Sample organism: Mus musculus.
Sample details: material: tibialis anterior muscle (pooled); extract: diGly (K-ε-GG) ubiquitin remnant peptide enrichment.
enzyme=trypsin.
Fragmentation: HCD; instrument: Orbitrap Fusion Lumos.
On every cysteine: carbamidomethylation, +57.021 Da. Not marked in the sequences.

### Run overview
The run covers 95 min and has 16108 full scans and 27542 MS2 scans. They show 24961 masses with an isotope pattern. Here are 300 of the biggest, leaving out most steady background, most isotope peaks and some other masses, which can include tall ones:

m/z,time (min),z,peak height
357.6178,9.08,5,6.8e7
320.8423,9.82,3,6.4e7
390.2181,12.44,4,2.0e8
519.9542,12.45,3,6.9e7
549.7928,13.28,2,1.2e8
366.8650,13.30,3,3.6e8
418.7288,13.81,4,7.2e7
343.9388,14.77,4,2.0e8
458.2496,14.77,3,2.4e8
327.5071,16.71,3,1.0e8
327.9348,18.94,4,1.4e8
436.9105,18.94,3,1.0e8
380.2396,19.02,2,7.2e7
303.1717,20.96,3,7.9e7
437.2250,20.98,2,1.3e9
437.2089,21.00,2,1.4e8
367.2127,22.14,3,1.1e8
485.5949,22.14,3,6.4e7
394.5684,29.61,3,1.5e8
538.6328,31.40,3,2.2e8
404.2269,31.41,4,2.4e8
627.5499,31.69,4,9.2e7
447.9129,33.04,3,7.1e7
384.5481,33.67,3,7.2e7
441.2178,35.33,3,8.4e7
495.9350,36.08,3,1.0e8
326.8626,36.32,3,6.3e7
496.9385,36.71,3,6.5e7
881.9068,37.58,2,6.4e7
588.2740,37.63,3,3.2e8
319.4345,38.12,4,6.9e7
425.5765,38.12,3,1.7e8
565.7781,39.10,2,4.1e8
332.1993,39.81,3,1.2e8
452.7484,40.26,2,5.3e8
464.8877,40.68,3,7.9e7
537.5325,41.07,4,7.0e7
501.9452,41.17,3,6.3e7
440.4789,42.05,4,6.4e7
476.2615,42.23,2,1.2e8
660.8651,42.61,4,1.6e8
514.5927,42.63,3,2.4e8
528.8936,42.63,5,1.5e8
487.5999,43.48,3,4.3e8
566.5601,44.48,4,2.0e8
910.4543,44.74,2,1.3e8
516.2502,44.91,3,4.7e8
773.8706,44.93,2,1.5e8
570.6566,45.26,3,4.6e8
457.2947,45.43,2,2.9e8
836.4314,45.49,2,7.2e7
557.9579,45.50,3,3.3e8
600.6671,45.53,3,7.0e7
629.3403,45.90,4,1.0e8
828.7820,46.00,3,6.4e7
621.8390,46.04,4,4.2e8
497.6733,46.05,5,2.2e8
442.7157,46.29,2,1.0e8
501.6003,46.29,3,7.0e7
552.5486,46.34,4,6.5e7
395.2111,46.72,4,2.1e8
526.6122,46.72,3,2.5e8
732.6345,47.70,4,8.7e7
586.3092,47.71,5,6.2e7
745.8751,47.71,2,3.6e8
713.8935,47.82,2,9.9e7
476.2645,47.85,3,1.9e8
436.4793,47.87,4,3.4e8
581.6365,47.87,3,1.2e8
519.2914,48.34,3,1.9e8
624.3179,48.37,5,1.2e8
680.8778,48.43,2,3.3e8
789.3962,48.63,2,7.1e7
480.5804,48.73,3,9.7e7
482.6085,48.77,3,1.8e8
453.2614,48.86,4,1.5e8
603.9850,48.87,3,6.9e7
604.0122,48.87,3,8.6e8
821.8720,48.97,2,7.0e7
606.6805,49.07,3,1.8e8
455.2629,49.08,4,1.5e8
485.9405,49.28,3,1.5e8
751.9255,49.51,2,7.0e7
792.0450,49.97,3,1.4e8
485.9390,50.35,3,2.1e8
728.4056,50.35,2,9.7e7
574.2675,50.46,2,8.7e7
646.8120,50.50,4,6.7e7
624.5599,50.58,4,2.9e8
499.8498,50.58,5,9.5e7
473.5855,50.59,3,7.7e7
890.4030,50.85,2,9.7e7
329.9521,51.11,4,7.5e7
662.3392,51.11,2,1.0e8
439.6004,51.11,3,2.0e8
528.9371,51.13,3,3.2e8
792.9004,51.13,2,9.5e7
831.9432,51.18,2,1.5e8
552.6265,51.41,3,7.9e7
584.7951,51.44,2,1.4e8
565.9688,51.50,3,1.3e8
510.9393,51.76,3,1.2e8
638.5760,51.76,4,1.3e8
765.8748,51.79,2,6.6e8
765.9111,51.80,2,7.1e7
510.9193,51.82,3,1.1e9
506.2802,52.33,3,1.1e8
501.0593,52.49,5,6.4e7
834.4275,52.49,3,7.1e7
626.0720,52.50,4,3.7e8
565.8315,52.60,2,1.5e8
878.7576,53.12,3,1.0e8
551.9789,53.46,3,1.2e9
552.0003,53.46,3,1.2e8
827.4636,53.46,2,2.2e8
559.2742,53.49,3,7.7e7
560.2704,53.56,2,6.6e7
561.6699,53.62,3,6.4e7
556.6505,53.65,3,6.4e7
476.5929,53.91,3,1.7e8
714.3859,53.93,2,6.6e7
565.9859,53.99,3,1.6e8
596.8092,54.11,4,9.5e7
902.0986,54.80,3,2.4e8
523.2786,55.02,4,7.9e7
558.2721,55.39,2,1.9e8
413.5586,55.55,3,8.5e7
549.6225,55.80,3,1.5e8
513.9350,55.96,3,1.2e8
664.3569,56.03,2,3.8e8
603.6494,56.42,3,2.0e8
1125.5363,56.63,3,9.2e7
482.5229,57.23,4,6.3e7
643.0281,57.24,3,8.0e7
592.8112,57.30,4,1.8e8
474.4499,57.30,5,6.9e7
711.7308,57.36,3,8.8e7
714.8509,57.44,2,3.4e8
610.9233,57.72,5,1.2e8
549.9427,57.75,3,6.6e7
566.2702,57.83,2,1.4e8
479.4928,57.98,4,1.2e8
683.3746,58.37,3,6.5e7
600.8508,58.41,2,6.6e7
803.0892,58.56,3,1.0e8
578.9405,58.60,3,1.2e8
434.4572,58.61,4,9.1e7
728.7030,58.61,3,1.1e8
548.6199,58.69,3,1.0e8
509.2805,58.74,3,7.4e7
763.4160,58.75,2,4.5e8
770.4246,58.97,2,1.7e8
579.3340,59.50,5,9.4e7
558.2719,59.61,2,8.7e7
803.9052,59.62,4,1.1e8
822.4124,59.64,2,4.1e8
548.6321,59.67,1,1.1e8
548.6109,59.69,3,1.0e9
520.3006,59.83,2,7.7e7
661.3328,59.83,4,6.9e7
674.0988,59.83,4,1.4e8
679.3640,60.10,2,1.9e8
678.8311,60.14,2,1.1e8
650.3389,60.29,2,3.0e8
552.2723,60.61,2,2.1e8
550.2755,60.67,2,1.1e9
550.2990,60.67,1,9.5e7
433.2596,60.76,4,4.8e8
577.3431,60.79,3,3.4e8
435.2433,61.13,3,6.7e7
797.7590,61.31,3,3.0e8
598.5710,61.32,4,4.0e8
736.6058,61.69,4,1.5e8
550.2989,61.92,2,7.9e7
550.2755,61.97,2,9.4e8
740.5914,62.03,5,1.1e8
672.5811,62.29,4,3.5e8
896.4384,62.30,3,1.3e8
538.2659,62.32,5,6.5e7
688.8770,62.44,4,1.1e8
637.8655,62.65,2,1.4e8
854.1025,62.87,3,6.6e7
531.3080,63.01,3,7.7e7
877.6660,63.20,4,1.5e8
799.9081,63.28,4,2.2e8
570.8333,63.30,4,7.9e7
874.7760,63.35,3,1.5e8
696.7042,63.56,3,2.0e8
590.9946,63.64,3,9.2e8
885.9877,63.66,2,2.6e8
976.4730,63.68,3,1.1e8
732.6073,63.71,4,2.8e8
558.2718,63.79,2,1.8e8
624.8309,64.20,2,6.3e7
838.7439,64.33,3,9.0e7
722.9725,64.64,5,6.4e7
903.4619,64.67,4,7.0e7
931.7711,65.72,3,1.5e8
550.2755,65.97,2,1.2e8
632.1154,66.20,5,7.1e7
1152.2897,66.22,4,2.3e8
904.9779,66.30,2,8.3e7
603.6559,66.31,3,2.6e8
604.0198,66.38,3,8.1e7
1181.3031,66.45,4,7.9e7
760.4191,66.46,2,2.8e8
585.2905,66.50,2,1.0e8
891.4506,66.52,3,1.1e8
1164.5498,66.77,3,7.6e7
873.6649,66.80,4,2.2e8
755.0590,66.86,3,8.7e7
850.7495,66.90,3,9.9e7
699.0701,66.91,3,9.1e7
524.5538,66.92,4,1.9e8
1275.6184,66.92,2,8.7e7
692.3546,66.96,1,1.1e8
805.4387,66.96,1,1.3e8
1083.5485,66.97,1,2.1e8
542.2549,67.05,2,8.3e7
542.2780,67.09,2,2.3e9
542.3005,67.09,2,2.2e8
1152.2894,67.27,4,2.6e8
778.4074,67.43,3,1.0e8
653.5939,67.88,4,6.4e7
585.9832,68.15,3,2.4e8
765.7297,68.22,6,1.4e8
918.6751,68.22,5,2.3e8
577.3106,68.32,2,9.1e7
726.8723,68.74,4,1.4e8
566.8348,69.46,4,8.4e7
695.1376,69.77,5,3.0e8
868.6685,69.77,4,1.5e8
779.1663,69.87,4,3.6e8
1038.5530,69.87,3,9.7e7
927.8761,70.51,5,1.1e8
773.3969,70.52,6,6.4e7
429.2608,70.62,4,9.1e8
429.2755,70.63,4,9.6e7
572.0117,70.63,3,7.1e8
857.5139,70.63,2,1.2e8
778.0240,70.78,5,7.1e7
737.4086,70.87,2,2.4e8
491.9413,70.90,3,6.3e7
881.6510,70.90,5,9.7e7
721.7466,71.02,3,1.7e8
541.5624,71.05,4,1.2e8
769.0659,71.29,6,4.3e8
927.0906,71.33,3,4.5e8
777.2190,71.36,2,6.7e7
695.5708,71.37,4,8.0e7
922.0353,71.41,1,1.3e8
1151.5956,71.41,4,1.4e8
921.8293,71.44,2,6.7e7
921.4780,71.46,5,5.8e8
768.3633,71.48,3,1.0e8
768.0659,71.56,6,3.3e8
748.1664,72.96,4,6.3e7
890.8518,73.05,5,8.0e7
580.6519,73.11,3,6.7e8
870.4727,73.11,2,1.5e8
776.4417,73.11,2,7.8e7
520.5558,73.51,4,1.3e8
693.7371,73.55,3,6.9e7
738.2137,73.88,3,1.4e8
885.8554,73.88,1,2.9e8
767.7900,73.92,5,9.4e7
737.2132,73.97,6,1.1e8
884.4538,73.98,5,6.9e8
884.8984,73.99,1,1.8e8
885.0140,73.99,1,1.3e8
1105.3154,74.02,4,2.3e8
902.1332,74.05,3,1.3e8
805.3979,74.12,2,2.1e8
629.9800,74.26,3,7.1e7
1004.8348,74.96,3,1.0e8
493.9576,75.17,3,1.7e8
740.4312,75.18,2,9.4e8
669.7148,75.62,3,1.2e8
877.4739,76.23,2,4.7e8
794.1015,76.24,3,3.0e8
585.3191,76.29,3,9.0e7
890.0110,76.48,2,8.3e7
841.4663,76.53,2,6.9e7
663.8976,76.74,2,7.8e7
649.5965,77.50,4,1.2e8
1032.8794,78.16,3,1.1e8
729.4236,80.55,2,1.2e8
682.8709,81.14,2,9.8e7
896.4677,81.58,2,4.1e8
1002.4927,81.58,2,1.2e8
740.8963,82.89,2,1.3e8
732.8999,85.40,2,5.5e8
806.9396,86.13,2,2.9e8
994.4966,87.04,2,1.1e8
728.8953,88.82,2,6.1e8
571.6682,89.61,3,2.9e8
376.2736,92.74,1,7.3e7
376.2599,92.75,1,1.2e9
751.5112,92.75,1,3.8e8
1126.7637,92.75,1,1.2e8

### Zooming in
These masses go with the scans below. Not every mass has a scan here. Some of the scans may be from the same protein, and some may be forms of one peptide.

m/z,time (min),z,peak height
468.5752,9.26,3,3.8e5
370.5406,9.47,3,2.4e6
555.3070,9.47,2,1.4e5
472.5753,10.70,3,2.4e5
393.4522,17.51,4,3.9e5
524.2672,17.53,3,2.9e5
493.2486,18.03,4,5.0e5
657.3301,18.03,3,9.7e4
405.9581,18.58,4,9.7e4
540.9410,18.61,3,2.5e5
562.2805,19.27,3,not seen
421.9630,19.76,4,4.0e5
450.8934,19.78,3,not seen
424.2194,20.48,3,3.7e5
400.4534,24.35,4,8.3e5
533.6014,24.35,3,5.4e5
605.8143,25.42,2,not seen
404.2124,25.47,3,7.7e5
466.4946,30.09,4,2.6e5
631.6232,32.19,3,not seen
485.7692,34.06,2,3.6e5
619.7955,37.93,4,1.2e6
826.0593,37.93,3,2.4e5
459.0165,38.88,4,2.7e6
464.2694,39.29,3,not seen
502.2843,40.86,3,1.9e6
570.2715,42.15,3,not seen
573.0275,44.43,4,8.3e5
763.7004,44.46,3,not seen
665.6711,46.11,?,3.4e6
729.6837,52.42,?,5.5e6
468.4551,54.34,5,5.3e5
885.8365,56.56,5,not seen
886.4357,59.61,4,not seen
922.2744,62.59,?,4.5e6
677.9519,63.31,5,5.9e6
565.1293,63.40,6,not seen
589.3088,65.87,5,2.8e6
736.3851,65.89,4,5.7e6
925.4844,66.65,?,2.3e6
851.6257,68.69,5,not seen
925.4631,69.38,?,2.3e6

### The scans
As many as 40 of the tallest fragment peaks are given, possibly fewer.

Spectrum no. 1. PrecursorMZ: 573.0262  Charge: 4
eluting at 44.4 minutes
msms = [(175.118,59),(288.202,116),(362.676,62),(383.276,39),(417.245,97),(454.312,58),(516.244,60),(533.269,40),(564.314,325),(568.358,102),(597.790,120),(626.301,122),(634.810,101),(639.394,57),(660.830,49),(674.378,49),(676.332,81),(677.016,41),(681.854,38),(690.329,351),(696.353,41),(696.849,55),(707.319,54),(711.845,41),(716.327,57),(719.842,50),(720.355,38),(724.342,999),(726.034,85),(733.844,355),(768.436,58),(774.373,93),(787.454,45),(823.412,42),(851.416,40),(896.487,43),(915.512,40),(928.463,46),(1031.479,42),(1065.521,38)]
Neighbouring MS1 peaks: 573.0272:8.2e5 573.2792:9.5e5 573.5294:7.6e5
Proposed sequence: RLLANAECHEGQSVCFEIR (confident, 99%)
Peak assignments:
175.118: y1
288.202: y2
362.676: y5++
383.276: b3
417.245: y3
454.312: b4
533.269: b9++
564.314: y4
568.358: b5
597.790: b10++
626.301: b11++
639.394: b6
690.329: b12++
707.319: y5-NH3
724.342: y5
733.844: b13++
768.436: b7
774.373: b14-H2O++
823.412: y6
928.463: b8
1065.521: b9

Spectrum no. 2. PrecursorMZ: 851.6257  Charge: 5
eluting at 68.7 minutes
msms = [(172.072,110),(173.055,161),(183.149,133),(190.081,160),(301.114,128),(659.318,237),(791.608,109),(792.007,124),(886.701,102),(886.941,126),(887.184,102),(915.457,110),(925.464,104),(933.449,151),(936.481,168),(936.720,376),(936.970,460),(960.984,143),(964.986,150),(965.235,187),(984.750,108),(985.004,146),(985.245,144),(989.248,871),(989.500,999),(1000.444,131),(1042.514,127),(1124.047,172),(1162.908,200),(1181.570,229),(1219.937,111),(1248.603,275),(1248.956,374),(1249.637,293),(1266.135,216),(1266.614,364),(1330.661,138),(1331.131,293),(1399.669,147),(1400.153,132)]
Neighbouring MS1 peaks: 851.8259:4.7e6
Proposed sequence: no reliable match

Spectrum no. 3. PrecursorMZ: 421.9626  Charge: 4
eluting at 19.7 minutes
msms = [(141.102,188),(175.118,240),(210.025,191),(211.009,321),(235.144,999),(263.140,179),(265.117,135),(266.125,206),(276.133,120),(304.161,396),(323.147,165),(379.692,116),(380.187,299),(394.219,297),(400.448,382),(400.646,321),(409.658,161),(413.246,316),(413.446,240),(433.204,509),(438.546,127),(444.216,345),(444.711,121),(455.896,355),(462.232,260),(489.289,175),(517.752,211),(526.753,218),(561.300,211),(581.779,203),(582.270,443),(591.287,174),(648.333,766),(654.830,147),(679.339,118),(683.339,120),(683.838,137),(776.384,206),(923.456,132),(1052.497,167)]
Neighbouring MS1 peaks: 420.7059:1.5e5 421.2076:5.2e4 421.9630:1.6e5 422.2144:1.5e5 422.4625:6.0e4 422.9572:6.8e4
Proposed sequence: YVK[+114.0429]QEFQSKEER (confident, 99%)
Peak assignments:
175.118: y1
235.144: a2
263.140: b2
276.133: FQ internal
304.161: y2
379.692: y6-H2O++
380.187: y6-NH3++
433.204: y3
462.232: y7++
517.752: y8-H2O++
526.753: y8++
561.300: y4
581.779: y9-H2O++
582.270: y9-NH3++
648.333: y5
776.384: y6
923.456: y7
1052.497: y8

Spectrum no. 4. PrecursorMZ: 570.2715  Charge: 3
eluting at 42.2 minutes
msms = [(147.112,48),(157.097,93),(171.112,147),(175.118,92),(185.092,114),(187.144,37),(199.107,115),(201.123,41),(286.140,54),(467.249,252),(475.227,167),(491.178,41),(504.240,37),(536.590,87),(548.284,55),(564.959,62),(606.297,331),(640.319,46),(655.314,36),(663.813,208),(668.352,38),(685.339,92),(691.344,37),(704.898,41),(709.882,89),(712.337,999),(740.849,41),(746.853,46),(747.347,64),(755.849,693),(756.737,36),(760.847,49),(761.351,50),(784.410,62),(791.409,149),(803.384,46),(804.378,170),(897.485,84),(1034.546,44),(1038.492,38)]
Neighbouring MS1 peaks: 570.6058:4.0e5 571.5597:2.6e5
Proposed sequence: TPSPDYDLYYYRR (confident, 99%)
Peak assignments:
157.097: PS-CO internal
171.112: a2
175.118: y1
185.092: PS internal
199.107: b2
286.140: b3
467.249: y6++
475.227: y10+++
491.178: PDYD internal
504.240: y11+++
536.590: y12+++
606.297: y8++
640.319: y4-NH3
663.813: y9++
712.337: y10++
746.853: y11-H2O++
747.347: y11-NH3++
755.849: y11++
803.384: y5-NH3
804.378: y12++
Likely also present: KYAAELHLVHWNTK (3+, m/z 570.64): y1 147.112, y4 548.284, y5 685.339, y6 784.410, y8 1034.546

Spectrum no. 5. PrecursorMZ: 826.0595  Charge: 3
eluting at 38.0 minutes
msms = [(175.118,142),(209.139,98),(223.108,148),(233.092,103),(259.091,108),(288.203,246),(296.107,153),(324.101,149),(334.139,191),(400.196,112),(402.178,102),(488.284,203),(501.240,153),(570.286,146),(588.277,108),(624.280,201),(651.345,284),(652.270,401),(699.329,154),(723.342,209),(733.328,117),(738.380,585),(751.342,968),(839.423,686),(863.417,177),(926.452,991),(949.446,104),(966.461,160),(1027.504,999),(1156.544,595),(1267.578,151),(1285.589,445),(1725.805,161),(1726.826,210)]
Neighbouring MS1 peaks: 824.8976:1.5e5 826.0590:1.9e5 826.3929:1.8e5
Proposed sequence: YSTYHVPTK[+114.0429]EETSTSYAELR (confident, 99%)
Peak assignments:
175.118: y1
223.108: a2
233.092: b2-H2O
259.091: EE internal
288.203: y2
334.139: b3-H2O
400.196: YHV internal
402.178: TYH internal
488.284: y4
570.286: PTK[+114.0429]E internal
624.280: a5
651.345: y5
652.270: b5
699.329: PTK[+114.0429]EE internal
723.342: a6
733.328: b6-H2O
738.380: y6
751.342: b6
839.423: y7
863.417: y14++
926.452: y8
949.446: b8
1027.504: y9
1156.544: y10
1267.578: y11-H2O
1285.589: y11
1725.805: y14

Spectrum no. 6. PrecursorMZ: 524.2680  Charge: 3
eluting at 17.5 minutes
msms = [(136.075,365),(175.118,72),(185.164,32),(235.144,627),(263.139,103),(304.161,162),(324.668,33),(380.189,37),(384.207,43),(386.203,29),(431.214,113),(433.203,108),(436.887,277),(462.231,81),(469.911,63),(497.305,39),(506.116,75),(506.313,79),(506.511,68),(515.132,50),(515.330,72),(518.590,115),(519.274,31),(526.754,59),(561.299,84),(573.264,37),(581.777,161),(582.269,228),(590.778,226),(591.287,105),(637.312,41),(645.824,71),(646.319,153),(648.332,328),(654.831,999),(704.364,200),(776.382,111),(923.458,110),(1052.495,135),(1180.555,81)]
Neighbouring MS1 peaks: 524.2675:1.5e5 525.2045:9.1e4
Relative to scan 3, this peptide measures about 114.04 Da lighter. Recurring here: that scan's b2, y1, y2, y3, y4, y6, y8 and y8++.
Proposed sequence: YVKQEFQSKEER (confident, 99%)
Peak assignments:
136.075: Y immonium
175.118: y1
235.144: a2
263.139: b2
304.161: y2
324.668: b5++
380.189: y6-NH3++
386.203: KQE internal
433.203: y3
436.887: y10+++
462.231: b7++
469.911: y11+++
518.590: prec-NH3+++
526.754: y8++
561.299: y4
581.777: y9-H2O++
582.269: y9-NH3++
590.778: y9++
645.824: y10-H2O++
646.319: y10-NH3++
648.332: b5
654.831: y10++
704.364: y11++
776.382: y6
923.458: b7
1052.495: y8
1180.555: y9

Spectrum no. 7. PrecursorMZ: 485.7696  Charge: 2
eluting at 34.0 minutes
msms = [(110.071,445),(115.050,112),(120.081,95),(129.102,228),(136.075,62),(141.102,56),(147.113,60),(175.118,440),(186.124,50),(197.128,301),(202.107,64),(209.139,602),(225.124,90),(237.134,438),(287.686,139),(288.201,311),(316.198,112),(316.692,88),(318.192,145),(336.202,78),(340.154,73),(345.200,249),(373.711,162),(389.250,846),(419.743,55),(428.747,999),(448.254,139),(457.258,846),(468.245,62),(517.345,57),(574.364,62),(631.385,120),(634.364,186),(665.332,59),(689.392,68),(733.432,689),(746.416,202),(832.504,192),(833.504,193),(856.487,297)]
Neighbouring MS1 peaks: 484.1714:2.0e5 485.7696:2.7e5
Proposed sequence: [-17.0265]-QIDK[+114.0429]TLR (confident, 99%)
Peak assignments:
175.118: y1
197.128: a2
225.124: b2
288.201: y2
316.198: y4++
340.154: b3
373.711: y5++
389.250: y3
631.385: y4
665.332: b5-H2O
746.416: y5
Likely also present: HVVFIAQR (2+, m/z 485.28): b2 237.134, b3 336.202, y5 634.364, y6 733.432, y7 832.504

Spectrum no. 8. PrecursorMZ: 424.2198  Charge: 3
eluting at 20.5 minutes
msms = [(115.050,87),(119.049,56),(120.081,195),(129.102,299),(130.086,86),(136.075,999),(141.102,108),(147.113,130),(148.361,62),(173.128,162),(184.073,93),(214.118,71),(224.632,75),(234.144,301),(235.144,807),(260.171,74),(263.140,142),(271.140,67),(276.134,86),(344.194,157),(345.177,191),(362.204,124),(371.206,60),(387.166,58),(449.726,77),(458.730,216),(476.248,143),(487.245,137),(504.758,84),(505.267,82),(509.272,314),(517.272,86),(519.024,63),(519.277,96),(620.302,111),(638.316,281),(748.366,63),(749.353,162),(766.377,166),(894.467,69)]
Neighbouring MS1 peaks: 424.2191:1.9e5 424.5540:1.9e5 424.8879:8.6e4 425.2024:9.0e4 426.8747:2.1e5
Relative to scan 3, this peptide measures about 414.18 Da lighter. Shared peaks include that scan's b2. Shifted by that mass: scan 3's y4 to 147.113 (y1 here), y5 to 234.144 (y2 here), y6 to 362.204 (y3 here), y7 to 509.272 (y4 here), y8 to 638.316 (y5 here).
Proposed sequence: YVK[+114.0429]QEFQSK (confident, 99%)
Peak assignments:
120.081: F immonium
129.102: y1-H2O
130.086: y1-NH3
136.075: Y immonium
147.113: y1
234.144: y2
235.144: a2
263.140: b2
276.134: FQ internal
344.194: y3-H2O
345.177: y3-NH3
362.204: y3
371.206: K[+114.0429]Q internal
504.758: y7++
509.272: y4
620.302: y5-H2O
638.316: y5
748.366: y6-H2O
749.353: y6-NH3
766.377: y6

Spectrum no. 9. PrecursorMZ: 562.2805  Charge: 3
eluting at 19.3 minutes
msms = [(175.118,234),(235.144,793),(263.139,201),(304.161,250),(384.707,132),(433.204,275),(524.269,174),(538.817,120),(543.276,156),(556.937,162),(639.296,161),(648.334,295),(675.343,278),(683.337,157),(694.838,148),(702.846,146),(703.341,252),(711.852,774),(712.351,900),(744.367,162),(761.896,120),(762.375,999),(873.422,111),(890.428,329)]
The same neutral mass as scan 3, in a different charge state and at about the same time. A modification may sit on another residue here, which would move the fragments between the two sites. Shared peaks include scan 3's b2, y1, y2 and y3.
Proposed sequence: YVKQEFQSK[+114.0429]EER (confident, 99%)
Peak assignments:
175.118: y1
235.144: a2
263.139: b2
304.161: y2
433.204: y3
639.296: y9-NH3++
648.334: b5
675.343: y4
702.846: y10-H2O++
703.341: y10-NH3++
711.852: y10++
712.351: y10++ isotope
744.367: y5-H2O
762.375: y5
890.428: y6

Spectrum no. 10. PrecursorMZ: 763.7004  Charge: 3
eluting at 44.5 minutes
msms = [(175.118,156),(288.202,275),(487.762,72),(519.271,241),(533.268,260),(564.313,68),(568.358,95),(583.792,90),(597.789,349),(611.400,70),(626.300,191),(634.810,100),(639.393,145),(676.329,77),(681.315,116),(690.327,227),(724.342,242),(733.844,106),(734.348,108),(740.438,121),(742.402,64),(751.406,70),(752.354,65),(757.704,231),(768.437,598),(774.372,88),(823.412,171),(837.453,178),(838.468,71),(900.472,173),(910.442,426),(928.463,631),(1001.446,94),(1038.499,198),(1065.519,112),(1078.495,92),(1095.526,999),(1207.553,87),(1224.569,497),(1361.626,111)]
The same neutral mass as scan 1, at another charge and at about the same time. Recurring here: that scan's b11++, b12++, b13++, y1, y2, y4, y5 and y6.
Proposed sequence: RLLANAECHEGQSVCFEIR (confident, 99%)
Peak assignments:
175.118: y1
288.202: y2
533.268: b9++
564.313: y4
568.358: b5
597.789: b10++
611.400: a6
626.300: b11++
639.393: b6
681.315: y11++
690.327: b12++
724.342: y5
733.844: b13++
734.348: b13++ isotope
740.438: a7
751.406: b7-NH3
757.704: prec-H2O+++
768.437: b7
774.372: b14-H2O++
823.412: y6
900.472: a8
910.442: y7
928.463: b8
1001.446: b17++
1038.499: y8
1065.519: b9
1078.495: y9-NH3
1095.526: y9
1207.553: y10-NH3
1224.569: y10
1361.626: y11

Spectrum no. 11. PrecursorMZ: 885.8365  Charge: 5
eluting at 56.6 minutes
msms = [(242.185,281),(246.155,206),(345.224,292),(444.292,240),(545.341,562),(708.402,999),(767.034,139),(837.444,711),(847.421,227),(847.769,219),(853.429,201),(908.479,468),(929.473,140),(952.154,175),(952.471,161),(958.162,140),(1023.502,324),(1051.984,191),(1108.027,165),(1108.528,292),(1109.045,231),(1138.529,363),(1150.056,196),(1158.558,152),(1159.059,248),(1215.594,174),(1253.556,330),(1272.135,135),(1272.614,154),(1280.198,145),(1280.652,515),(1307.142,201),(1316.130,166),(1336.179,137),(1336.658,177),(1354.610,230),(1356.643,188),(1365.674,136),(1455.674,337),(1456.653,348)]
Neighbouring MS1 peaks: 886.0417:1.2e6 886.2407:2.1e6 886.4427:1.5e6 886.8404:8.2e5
Proposed sequence: IKPGDDEKKYTFESDKGLYQLTINSVTTDDDAEYTVVAR (probable, 90%)
Peak assignments:
242.185: b2
246.155: y2
345.224: y3
444.292: y4
545.341: y5
708.402: y6
837.444: y7
908.479: y8
1023.502: y9
1138.529: y10
1253.556: y11
1272.614: y23++
1336.658: y24++
1354.610: y12
1455.674: y13

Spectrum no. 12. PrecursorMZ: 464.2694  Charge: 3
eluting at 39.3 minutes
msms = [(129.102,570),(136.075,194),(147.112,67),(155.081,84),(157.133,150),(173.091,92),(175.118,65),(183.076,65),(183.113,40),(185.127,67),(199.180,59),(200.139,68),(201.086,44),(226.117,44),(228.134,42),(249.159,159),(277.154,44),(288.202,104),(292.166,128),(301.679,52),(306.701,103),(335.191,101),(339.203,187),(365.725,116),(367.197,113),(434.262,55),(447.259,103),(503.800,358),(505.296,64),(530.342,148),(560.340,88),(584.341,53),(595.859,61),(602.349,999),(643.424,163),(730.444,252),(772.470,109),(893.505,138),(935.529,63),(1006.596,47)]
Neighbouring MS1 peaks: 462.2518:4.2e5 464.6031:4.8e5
Proposed sequence: EAAILYKPAVSTK (confident, 99%)
Peak assignments:
129.102: y1-H2O
136.075: Y immonium
147.112: y1
157.133: AI-CO internal
173.091: a2
183.076: b2-H2O
185.127: AI internal
201.086: b2
249.159: LY-CO internal
277.154: LY internal
292.166: YK internal
301.679: y6++
335.191: y3
365.725: y7++
367.197: b4-H2O
434.262: y4
447.259: y8++
503.800: y9++
505.296: y5
560.340: y10++
584.341: y6-H2O
595.859: y11++
602.349: y6
730.444: y7
893.505: y8
1006.596: y9

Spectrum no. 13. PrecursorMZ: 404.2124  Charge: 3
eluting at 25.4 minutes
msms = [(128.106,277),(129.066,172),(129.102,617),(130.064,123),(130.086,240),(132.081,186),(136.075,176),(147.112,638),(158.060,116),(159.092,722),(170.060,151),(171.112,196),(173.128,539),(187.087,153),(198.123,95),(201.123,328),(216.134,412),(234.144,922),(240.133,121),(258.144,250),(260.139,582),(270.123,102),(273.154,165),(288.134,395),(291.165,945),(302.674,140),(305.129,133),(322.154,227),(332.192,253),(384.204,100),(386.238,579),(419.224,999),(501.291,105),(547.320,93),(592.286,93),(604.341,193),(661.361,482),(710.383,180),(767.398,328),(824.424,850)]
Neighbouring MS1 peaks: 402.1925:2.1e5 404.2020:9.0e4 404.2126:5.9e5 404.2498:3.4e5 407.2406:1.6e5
Proposed sequence: VTWYK[+114.0429]SGQK (confident, 99%)
Peak assignments:
129.102: y1-H2O
130.086: y1-NH3
136.075: Y immonium
147.112: y1
159.092: W immonium
173.128: a2
201.123: b2
258.144: y2-NH3
260.139: TW-CO internal
270.123: TW-H2O internal
288.134: TW internal
332.192: y3
419.224: y4
592.286: WYK[+114.0429] internal
661.361: y5
824.424: y6

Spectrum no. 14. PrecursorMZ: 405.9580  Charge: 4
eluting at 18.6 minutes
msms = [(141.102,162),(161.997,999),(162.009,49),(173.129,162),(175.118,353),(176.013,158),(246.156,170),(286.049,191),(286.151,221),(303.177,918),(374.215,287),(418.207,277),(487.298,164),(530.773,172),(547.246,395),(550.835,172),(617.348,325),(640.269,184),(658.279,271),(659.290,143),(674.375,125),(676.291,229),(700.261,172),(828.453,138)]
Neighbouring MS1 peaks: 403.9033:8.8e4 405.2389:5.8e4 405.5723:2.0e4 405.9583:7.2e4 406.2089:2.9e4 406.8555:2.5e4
Proposed sequence: RFK[+114.0429]QATVEEDQR (confident, 99%)
Peak assignments:
175.118: y1
286.151: y2-NH3
303.177: y2
418.207: y3
547.246: y4
658.279: y5-H2O
674.375: b4
676.291: y5
828.453: b6-H2O

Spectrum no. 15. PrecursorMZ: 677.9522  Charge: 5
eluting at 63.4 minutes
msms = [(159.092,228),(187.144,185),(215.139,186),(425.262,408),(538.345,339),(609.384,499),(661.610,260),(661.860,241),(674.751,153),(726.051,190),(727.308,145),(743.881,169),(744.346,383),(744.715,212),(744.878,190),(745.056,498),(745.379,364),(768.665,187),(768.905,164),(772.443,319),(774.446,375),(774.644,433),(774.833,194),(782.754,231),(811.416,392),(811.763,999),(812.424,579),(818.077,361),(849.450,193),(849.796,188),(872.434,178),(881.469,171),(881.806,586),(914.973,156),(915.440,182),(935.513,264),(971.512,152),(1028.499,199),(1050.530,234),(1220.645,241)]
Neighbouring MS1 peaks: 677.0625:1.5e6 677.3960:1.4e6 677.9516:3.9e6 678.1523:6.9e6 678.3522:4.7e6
Proposed sequence: WEKDGQPLSLGPHIEIVHEGLDYYALHIR (probable, 90%)
Peak assignments:
159.092: W immonium
425.262: y3
538.345: y4
609.384: y5
727.308: b6-NH3
743.881: y12++
744.346: b6
744.715: y19+++
745.056: y19+++ isotope
772.443: y6
811.416: y21+++
881.469: y23+++
935.513: y7
1050.530: y8
1220.645: y10

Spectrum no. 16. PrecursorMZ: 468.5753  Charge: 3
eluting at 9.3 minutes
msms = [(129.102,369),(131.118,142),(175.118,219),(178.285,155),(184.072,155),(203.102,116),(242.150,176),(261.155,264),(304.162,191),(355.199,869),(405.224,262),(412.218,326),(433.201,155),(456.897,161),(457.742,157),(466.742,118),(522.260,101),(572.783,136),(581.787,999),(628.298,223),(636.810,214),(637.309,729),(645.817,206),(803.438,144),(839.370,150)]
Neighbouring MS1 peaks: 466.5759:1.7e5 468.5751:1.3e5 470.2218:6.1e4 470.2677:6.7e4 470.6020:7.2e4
Proposed sequence: LQTEEK[+114.0429]KEER (possible, 60%); or LQTEEKK[+114.0429]EER (unlikely, 35%)
Peak assignments for the leading candidate:
175.118: y1
242.150: b2
304.162: y2
433.201: y3
457.742: y6-H2O++
466.742: y6++
522.260: y7-H2O++
572.783: y8-H2O++
581.787: y8++
636.810: y9-H2O++
637.309: y9-NH3++
645.817: y9++
803.438: y5

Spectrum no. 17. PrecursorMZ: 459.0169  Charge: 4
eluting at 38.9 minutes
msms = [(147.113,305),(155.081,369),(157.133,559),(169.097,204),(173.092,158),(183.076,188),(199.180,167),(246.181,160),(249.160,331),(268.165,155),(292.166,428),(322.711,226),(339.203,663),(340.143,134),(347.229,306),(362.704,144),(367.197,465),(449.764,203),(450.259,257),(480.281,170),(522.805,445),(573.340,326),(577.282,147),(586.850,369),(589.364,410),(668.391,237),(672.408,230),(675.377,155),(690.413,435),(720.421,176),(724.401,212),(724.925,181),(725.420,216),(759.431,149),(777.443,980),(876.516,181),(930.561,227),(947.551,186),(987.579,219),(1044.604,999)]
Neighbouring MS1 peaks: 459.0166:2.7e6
Against scan 12, this peptide measures about 442.25 Da heavier. The peaks in common include that scan's y1. Moved by the same mass, divided by the ion's charge: scan 12's y3 to 777.443 (y6 here), y4 to 876.516 (y7 here), y5 to 947.551 (y8 here), y6 to 1044.604 (y9 here), y6++ to 522.805 (y9++ here).
Proposed sequence: EAAILYKPAVSTK[+114.0429]TVK (confident, 99%)
Peak assignments:
147.113: y1
169.097: PA internal
173.092: a2
183.076: b2-H2O
246.181: y2
268.165: PAV internal
292.166: YK internal
347.229: y3
367.197: b4-H2O
480.281: b5-H2O
522.805: y9++
586.850: y10++
589.364: y4
668.391: y11++
672.408: y5-H2O
690.413: y5
724.925: y12++
725.420: y12++ isotope
759.431: y6-H2O
777.443: y6
876.516: y7
947.551: y8
1044.604: y9

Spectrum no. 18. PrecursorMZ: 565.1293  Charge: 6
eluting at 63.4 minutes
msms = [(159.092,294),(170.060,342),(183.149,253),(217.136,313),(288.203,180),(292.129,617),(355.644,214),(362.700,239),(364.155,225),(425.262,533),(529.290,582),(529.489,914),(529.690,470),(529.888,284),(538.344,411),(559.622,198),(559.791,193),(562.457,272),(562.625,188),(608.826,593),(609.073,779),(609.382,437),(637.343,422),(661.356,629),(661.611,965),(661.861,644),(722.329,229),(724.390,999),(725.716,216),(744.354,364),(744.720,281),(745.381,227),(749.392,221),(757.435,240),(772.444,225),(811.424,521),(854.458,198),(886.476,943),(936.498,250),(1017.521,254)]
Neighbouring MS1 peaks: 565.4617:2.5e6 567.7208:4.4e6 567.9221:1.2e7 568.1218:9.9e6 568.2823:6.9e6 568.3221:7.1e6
The same neutral mass as scan 15, at another charge and at about the same time. Recurring here: that scan's y3, y4, y5, y6, y19+++ and y21+++.
Proposed sequence: WEKDGQPLSLGPHIEIVHEGLDYYALHIR (probable, 90%)
Peak assignments:
159.092: W immonium
288.203: y2
364.155: b6-NH3++
425.262: y3
538.344: y4
609.382: y5
725.716: y18+++
744.720: y19+++
772.444: y6
811.424: y21+++

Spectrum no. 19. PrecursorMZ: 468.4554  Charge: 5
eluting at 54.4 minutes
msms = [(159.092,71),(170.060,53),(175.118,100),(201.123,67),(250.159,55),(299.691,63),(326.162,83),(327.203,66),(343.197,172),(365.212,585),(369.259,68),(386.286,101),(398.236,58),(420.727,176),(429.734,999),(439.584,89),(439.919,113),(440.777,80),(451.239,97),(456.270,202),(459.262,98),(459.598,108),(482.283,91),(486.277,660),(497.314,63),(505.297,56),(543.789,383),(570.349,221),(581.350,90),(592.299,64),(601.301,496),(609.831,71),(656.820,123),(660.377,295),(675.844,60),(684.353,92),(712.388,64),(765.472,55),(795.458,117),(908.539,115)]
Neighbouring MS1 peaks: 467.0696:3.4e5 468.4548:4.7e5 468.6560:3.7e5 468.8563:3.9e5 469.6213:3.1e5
Proposed sequence: WRIPK[+114.0429]LTQDDLEMVRPAR (confident, 99%)
Peak assignments:
159.092: W immonium
175.118: y1
250.159: y4++
299.691: y5++
326.162: b2-NH3
343.197: LTQ internal
365.212: y6++
398.236: b5++
420.727: y7-H2O++
429.734: y7++
456.270: b3
482.283: y4-NH3
486.277: y8++
505.297: b7++
543.789: y9++
581.350: y5-NH3
592.299: y10-H2O++
601.301: y10++
656.820: y11-NH3++
675.844: b10-NH3++
684.353: b10++
712.388: y6-NH3
795.458: b5
908.539: b6

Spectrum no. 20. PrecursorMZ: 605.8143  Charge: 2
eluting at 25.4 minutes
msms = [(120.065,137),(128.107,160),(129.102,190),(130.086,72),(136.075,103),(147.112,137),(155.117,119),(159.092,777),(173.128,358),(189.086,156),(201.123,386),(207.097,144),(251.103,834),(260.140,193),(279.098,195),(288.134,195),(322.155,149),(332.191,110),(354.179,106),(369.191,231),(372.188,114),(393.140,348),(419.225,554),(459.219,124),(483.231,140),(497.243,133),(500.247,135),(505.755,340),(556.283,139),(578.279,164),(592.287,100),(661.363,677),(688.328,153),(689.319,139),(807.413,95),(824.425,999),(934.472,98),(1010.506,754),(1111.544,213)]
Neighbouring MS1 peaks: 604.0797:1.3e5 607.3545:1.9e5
Same neutral mass as scan 13, at another charge and at about the same time. Recurring here: that scan's b2, y1, y3, y4, y5 and y6.
Proposed sequence: VTWYK[+114.0429]SGQK (confident, 99%)
Peak assignments:
129.102: y1-H2O
130.086: y1-NH3
136.075: Y immonium
147.112: y1
159.092: W immonium
173.128: a2
201.123: b2
260.140: TW-CO internal
288.134: TW internal
332.191: y3
369.191: b3-H2O
419.225: y4
497.243: y7-NH3++
505.755: y7++
556.283: y8++
592.287: WYK[+114.0429] internal
661.363: y5
824.425: y6
1010.506: y7
1111.544: y8

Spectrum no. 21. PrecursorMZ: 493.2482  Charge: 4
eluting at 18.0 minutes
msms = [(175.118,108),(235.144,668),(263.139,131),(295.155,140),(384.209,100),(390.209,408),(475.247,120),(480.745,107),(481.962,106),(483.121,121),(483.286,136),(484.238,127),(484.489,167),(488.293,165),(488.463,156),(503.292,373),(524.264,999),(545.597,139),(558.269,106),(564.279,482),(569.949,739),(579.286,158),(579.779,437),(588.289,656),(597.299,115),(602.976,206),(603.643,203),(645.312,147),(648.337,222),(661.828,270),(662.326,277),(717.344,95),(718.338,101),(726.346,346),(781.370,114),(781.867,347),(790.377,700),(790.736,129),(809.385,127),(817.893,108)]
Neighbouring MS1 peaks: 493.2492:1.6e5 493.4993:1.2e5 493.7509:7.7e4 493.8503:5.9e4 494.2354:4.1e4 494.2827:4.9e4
Against scan 3, the neutral mass is about 285.14 Da heavier. Shared peaks include that scan's b2 and y1. Shifted by that mass: that scan's y3 to 718.338 (y5 here).
Proposed sequence: YVKQEFQSK[+114.0429]EERER (confident, 99%)
Peak assignments:
175.118: y1
235.144: a2
263.139: b2
295.155: y4++
480.745: y6++
524.264: y7++
569.949: y12+++
579.286: y8-H2O++
579.779: y8-NH3++
588.289: y8++
602.976: y13+++
648.337: b5
661.828: y9++
662.326: y9++ isotope
717.344: y10-H2O++
718.338: y5
726.346: y10++
781.370: y11-H2O++
781.867: y11-NH3++
790.377: y11++

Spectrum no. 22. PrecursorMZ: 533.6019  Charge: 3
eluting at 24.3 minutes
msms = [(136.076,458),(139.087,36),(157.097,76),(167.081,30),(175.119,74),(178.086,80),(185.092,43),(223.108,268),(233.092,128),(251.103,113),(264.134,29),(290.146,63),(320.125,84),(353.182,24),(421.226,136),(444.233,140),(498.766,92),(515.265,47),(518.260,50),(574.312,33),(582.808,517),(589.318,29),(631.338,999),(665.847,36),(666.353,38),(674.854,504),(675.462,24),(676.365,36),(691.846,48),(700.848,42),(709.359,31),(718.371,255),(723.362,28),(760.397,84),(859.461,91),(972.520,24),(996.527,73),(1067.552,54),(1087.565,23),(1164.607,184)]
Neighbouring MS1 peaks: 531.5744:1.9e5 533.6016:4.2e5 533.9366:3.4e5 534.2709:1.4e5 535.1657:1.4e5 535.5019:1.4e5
Proposed sequence: YSSPPAHVK[+114.0429]VEDR (confident, 99%)
Peak assignments:
136.076: Y immonium
157.097: SP-CO internal
167.081: SP-H2O internal
175.119: y1
185.092: SP internal
223.108: a2
233.092: b2-H2O
251.103: b2
290.146: y2
320.125: b3-H2O
353.182: SPPA internal
421.226: y6-H2O++
498.766: y7++
518.260: y4
582.808: y9++
631.338: y10++
665.847: y11-H2O++
666.353: y11-H2O++ isotope
674.854: y11++
709.359: y12-H2O++
718.371: y12++
760.397: y5
859.461: y6
996.527: y7
1067.552: y8
1164.607: y9

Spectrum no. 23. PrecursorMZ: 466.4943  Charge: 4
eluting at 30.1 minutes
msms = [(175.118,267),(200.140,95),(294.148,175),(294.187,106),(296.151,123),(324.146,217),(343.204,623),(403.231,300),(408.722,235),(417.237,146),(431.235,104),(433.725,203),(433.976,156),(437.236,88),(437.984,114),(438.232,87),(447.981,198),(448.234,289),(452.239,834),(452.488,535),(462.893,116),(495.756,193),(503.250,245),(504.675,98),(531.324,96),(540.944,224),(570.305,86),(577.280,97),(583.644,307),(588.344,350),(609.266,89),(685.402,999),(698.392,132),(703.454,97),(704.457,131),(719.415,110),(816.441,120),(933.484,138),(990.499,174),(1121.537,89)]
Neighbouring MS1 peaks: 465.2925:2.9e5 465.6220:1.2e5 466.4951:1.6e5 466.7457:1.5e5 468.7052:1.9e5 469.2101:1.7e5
Proposed sequence: K[+114.0429]IRDQYEMPGKLDR (confident, 99%)
Peak assignments:
175.118: y1
343.204: y6++
403.231: y3
408.722: y7++
503.250: y12+++
531.324: y4
540.944: y13+++
588.344: y5
685.402: y6
816.441: y7

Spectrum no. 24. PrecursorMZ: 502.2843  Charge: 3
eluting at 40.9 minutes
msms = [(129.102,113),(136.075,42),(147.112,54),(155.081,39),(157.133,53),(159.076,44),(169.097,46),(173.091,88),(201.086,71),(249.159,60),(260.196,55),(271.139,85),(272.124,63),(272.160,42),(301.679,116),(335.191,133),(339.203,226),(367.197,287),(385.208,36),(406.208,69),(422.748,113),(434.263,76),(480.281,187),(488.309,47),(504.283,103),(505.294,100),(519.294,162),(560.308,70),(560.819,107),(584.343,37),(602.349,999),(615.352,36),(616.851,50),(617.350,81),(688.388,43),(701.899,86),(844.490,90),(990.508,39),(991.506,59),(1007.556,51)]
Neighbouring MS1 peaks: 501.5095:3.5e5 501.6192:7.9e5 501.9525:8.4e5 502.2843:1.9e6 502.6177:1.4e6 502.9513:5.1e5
Compared with scan 12, this peptide measures about 114.04 Da heavier. Recurring here: scan 12's b2, y1, y3, y4, y5, y6 and y6++. Moved by the same mass, divided by the ion's charge: that scan's y7 to 844.490, y7++ to 422.748, y8 to 1007.556, y8++ to 504.283, y9++ to 560.819.
Proposed sequence: EAAILYK[+114.0429]PAVSTK (confident, 99%)
Peak assignments:
129.102: y1-H2O
136.075: Y immonium
147.112: y1
169.097: PA internal
173.091: a2
201.086: b2
272.124: b3
301.679: y6++
335.191: y3
367.197: b4-H2O
385.208: b4
406.208: YK[+114.0429] internal
422.748: y7++
434.263: y4
480.281: b5-H2O
504.283: y8++
505.294: y5
519.294: LYK[+114.0429] internal
560.819: y9++
584.343: y6-H2O
602.349: y6
688.388: y12++
844.490: y7
990.508: y8-NH3
1007.556: y8

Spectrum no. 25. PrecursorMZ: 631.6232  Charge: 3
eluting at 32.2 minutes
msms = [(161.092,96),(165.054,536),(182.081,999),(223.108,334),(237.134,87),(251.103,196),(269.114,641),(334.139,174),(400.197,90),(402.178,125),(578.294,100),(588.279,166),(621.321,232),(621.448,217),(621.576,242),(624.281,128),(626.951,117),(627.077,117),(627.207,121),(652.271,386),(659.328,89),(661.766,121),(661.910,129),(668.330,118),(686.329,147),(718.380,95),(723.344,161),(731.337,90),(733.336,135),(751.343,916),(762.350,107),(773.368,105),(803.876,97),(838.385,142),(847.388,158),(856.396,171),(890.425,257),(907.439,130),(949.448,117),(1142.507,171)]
Against scan 5, the neutral mass is about 583.31 Da lighter. Shared peaks include that scan's b5, b6 and b8. Moved by the same mass: scan 5's y14 to 1142.507 (y10 here).
Proposed sequence: YSTYHVPTKEETSTSY (probable, 90%)
Peak assignments:
182.081: y1
223.108: a2
237.134: HV internal
251.103: b2
269.114: y2
334.139: b3-H2O
400.197: YHV internal
402.178: TYH internal
624.281: a5
652.271: b5
723.344: a6
733.336: b6-H2O
751.343: b6
762.350: b13++
803.876: b14-H2O++
847.388: b15-H2O++
856.396: b15++
949.448: b8
1142.507: y10

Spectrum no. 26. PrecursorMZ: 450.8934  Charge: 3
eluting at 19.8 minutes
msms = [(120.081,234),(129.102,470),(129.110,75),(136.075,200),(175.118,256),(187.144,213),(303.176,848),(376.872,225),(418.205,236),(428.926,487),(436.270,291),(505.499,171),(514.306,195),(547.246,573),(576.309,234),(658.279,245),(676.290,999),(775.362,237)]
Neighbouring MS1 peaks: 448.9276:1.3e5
Against scan 14, this peptide measures about 270.14 Da lighter. The peaks in common include that scan's y1, y2, y3, y4 and y5.
Proposed sequence: FKQATVEEDQR (confident, 99%)
Peak assignments:
120.081: F immonium
175.118: y1
303.176: y2
418.205: y3
547.246: y4
576.309: b5
658.279: y5-H2O
676.290: y5
775.362: y6

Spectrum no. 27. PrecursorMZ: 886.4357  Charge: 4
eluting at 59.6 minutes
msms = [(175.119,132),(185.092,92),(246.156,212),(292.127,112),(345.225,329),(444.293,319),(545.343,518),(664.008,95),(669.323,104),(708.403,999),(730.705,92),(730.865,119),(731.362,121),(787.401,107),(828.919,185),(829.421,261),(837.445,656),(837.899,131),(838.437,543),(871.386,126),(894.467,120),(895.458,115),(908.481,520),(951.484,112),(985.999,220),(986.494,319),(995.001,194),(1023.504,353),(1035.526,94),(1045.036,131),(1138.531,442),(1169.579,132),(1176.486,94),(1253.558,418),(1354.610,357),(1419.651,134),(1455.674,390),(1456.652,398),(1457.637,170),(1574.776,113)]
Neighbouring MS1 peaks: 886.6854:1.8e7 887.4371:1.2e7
Against scan 11, the neutral mass is about 882.43 Da lighter. The peaks in common include that scan's y6, y7, y8, y9, y10, y11, y12 and y13.
Proposed sequence: KYTFESDKGLYQLTINSVTTDDDAEYTVVAR (confident, 99%)
Peak assignments:
175.119: y1
246.156: y2
292.127: YQ internal
345.225: y3
444.293: y4
545.343: y5
669.323: b5
708.403: y6
730.865: b12++
731.362: b12++ isotope
787.401: b13++
828.919: b14-H2O++
829.421: b14-H2O++ isotope
837.445: y7
871.386: b7
894.467: b15++
908.481: y8
951.484: b16++
985.999: b17-H2O++
986.494: b17-NH3++
995.001: b17++
1023.504: y9
1035.526: b18-H2O++
1138.531: y10
1169.579: b10
1253.558: y11
1354.610: y12
1455.674: y13

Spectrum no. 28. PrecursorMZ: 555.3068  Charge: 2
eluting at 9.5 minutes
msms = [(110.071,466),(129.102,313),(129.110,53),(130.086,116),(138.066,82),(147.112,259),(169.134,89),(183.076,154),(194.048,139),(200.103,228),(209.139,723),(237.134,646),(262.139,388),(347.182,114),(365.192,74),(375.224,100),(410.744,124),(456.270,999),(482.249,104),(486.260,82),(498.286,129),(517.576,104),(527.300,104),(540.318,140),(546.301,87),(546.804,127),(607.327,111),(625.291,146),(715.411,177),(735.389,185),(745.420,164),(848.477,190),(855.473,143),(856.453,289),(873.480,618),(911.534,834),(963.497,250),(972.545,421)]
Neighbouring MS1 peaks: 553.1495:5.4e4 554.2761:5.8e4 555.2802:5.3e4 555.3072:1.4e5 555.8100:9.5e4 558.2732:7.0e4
Proposed sequence: HVQK[+114.0429]QIDK (confident, 99%)
Peak assignments:
110.071: H immonium
129.102: y1-H2O
130.086: y1-NH3
147.112: y1
209.139: a2
237.134: b2
262.139: y2
347.182: b3-H2O
365.192: b3
375.224: y3
482.249: b7++
486.260: y4-NH3
546.301: prec-H2O++
607.327: b4
735.389: b5
745.420: y5
848.477: b6
855.473: y6-H2O
856.453: y6-NH3
873.480: y6
963.497: b7
972.545: y7

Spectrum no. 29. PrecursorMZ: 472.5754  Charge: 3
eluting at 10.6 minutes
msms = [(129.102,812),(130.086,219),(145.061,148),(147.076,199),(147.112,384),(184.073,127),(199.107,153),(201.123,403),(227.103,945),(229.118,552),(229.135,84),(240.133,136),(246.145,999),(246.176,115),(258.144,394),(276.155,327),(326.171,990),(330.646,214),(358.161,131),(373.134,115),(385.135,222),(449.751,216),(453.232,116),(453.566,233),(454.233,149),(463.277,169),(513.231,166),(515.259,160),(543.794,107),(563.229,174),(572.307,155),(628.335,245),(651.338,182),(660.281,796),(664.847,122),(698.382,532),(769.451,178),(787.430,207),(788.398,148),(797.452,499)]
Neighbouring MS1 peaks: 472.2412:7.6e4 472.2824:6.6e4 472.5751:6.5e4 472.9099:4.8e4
Proposed sequence: SGQK[+114.0429]IKPGDDEK (likely, 80%); or SGQKIK[+114.0429]PGDDEK (unlikely, 15%)
Peak assignments for the leading candidate:
129.102: y1-H2O
130.086: y1-NH3
145.061: b2
147.112: y1
258.144: y2-H2O
276.155: y2
330.646: y6++
385.135: PGDD internal
515.259: b4
563.229: y5
572.307: y9++
628.335: b5
660.281: y6
664.847: y11++

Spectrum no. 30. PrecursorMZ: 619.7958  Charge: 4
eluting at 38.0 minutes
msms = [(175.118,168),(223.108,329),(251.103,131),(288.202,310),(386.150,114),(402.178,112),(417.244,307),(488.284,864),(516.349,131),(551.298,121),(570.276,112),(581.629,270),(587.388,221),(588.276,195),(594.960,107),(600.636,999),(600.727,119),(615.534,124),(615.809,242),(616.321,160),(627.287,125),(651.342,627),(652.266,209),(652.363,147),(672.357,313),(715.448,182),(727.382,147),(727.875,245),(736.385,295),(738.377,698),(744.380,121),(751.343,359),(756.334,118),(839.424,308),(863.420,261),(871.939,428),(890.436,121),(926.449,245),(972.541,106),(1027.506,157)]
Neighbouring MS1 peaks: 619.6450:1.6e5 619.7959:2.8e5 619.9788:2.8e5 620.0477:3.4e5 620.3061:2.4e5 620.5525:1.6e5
Same neutral mass as scan 5, at another charge and at about the same time. The peaks in common include that scan's y2, y4, y5, y6, y7, y8, y9 and y14++.
Proposed sequence: YSTYHVPTK[+114.0429]EETSTSYAELR (confident, 99%)
Peak assignments:
175.118: y1
223.108: a2
251.103: b2
288.202: y2
402.178: TYH internal
417.244: y3
488.284: y4
615.534: prec-NH3++++
651.342: y5
652.266: b5
738.377: y6
751.343: b6
839.424: y7
863.420: y14++
926.449: y8
1027.506: y9

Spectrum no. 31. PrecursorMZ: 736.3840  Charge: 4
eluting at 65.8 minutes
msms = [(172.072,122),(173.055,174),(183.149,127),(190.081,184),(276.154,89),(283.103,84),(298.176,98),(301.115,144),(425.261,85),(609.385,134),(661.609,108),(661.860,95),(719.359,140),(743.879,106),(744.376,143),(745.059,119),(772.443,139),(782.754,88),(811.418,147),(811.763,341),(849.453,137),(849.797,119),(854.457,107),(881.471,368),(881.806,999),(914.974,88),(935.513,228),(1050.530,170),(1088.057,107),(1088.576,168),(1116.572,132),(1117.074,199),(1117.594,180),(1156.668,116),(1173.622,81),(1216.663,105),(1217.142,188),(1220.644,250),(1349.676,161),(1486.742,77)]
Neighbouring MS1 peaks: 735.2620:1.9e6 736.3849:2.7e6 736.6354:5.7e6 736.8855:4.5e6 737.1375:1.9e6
Relative to scan 15, this peptide measures about 443.22 Da lighter. Recurring here: scan 15's y5, y6, y7, y8, y10, y12++, y21+++ and y23+++.
Proposed sequence: DGQPLSLGPHIEIVHEGLDYYALHIR (confident, 99%)
Peak assignments:
173.055: b2
283.103: b3-H2O
298.176: PLS internal
301.115: b3
425.261: y3
609.385: y5
743.879: y12++
744.376: y12++ isotope
772.443: y6
811.418: y21+++
881.471: y23+++
881.806: y23+++ isotope
935.513: y7
1050.530: y8
1088.057: y18++
1116.572: y19++
1117.074: y19++ isotope
1216.663: y21++
1220.644: y10
1349.676: y11
1486.742: y12

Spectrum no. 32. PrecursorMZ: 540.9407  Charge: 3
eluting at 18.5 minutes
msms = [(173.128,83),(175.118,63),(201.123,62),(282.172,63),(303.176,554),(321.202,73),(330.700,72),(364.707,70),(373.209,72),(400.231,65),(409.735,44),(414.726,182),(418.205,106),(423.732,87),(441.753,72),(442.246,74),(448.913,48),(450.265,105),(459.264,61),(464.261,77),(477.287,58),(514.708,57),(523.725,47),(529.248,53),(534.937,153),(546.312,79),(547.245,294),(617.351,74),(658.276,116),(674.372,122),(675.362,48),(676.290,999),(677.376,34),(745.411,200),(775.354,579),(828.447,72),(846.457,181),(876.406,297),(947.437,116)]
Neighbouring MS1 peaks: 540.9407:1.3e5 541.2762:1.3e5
Same neutral mass as scan 14, in a different charge state and at about the same time. The peaks in common include scan 14's b4, y1, y2, y3, y4 and y5.
Proposed sequence: RFK[+114.0429]QATVEEDQR (confident, 99%)
Peak assignments:
173.128: TV-CO internal
175.118: y1
201.123: TV internal
303.176: y2
373.209: b5++
414.726: b6-H2O++
418.205: y3
423.732: b6++
464.261: b7-H2O++
529.248: y9-H2O++
534.937: prec-H2O+++
546.312: b3
547.245: y4
658.276: y5-H2O
674.372: b4
676.290: y5
745.411: b5
775.354: y6
828.447: b6-H2O
846.457: b6
876.406: y7
947.437: y8

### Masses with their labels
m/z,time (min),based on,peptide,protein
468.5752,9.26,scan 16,LQTEEK[+114.0429]KEER (site uncertain),Ttn
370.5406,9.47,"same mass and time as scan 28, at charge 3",HVQK[+114.0429]QIDK,Ttn
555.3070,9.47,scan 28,HVQK[+114.0429]QIDK,Ttn
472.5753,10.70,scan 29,SGQK[+114.0429]IKPGDDEK (site uncertain),Ttn
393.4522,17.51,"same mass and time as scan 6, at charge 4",YVKQEFQSKEER,Ttn
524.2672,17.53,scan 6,YVKQEFQSKEER,Ttn
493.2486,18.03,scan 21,YVKQEFQSK[+114.0429]EERER,Ttn
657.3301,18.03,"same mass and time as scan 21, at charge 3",YVKQEFQSK[+114.0429]EERER,Ttn
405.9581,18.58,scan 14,RFK[+114.0429]QATVEEDQR,Ttn
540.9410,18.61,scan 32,RFK[+114.0429]QATVEEDQR,Ttn
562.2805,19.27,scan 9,YVKQEFQSK[+114.0429]EER,Ttn
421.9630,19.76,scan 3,YVK[+114.0429]QEFQSKEER,Ttn
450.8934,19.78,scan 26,FKQATVEEDQR,Ttn
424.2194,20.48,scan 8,YVK[+114.0429]QEFQSK,Ttn
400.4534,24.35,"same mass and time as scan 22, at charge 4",YSSPPAHVK[+114.0429]VEDR,Ttn
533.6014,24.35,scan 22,YSSPPAHVK[+114.0429]VEDR,Ttn
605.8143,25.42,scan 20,VTWYK[+114.0429]SGQK,Ttn
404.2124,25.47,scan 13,VTWYK[+114.0429]SGQK,Ttn
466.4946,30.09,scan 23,K[+114.0429]IRDQYEMPGKLDR,Ttn
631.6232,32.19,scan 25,YSTYHVPTKEETSTSY,Ttn
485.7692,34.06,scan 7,[-17.0265]-QIDK[+114.0429]TLR,Ttn
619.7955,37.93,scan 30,YSTYHVPTK[+114.0429]EETSTSYAELR,Ttn
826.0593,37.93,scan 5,YSTYHVPTK[+114.0429]EETSTSYAELR,Ttn
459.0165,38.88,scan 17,EAAILYKPAVSTK[+114.0429]TVK,Ttn
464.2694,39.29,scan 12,EAAILYKPAVSTK,Ttn
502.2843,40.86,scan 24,EAAILYK[+114.0429]PAVSTK,Ttn
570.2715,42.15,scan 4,TPSPDYDLYYYRR,Ttn
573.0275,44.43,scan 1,RLLANAECHEGQSVCFEIR,Ttn
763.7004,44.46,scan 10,RLLANAECHEGQSVCFEIR,Ttn
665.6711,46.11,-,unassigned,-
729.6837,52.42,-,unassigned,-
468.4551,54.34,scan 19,WRIPK[+114.0429]LTQDDLEMVRPAR,Ttn
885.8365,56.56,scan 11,IKPGDDEKKYTFESDKGLYQLTINSVTTDDDAEYTVVAR,Ttn
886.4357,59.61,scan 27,KYTFESDKGLYQLTINSVTTDDDAEYTVVAR,Ttn
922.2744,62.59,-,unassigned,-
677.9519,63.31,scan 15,WEKDGQPLSLGPHIEIVHEGLDYYALHIR,Ttn
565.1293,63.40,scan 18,WEKDGQPLSLGPHIEIVHEGLDYYALHIR,Ttn
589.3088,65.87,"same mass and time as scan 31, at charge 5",DGQPLSLGPHIEIVHEGLDYYALHIR,Ttn
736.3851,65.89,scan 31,DGQPLSLGPHIEIVHEGLDYYALHIR,Ttn
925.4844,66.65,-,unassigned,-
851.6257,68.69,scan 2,unassigned,-
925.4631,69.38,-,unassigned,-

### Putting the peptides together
- Scans 1, 3, 4, 5, 6, 7, 8, 9, 10, 11, 12, 13, 14, 15, 16, 17, 18, 19, 20, 21, 22, 23, 24, 25, 26, 27, 28, 29, 30, 31 and 32: 23 peptides of Titin (Ttn, A2ASS6). These scans cover residues 33509-33556, 33587-33605, 33616-33644, 33678-33702, 33725-33740, 33745-33754, 33767-33778, 33793-33806, 33839-33856, 33859-33871, 33931-33943 and 33949-33968 of its 35213 residues.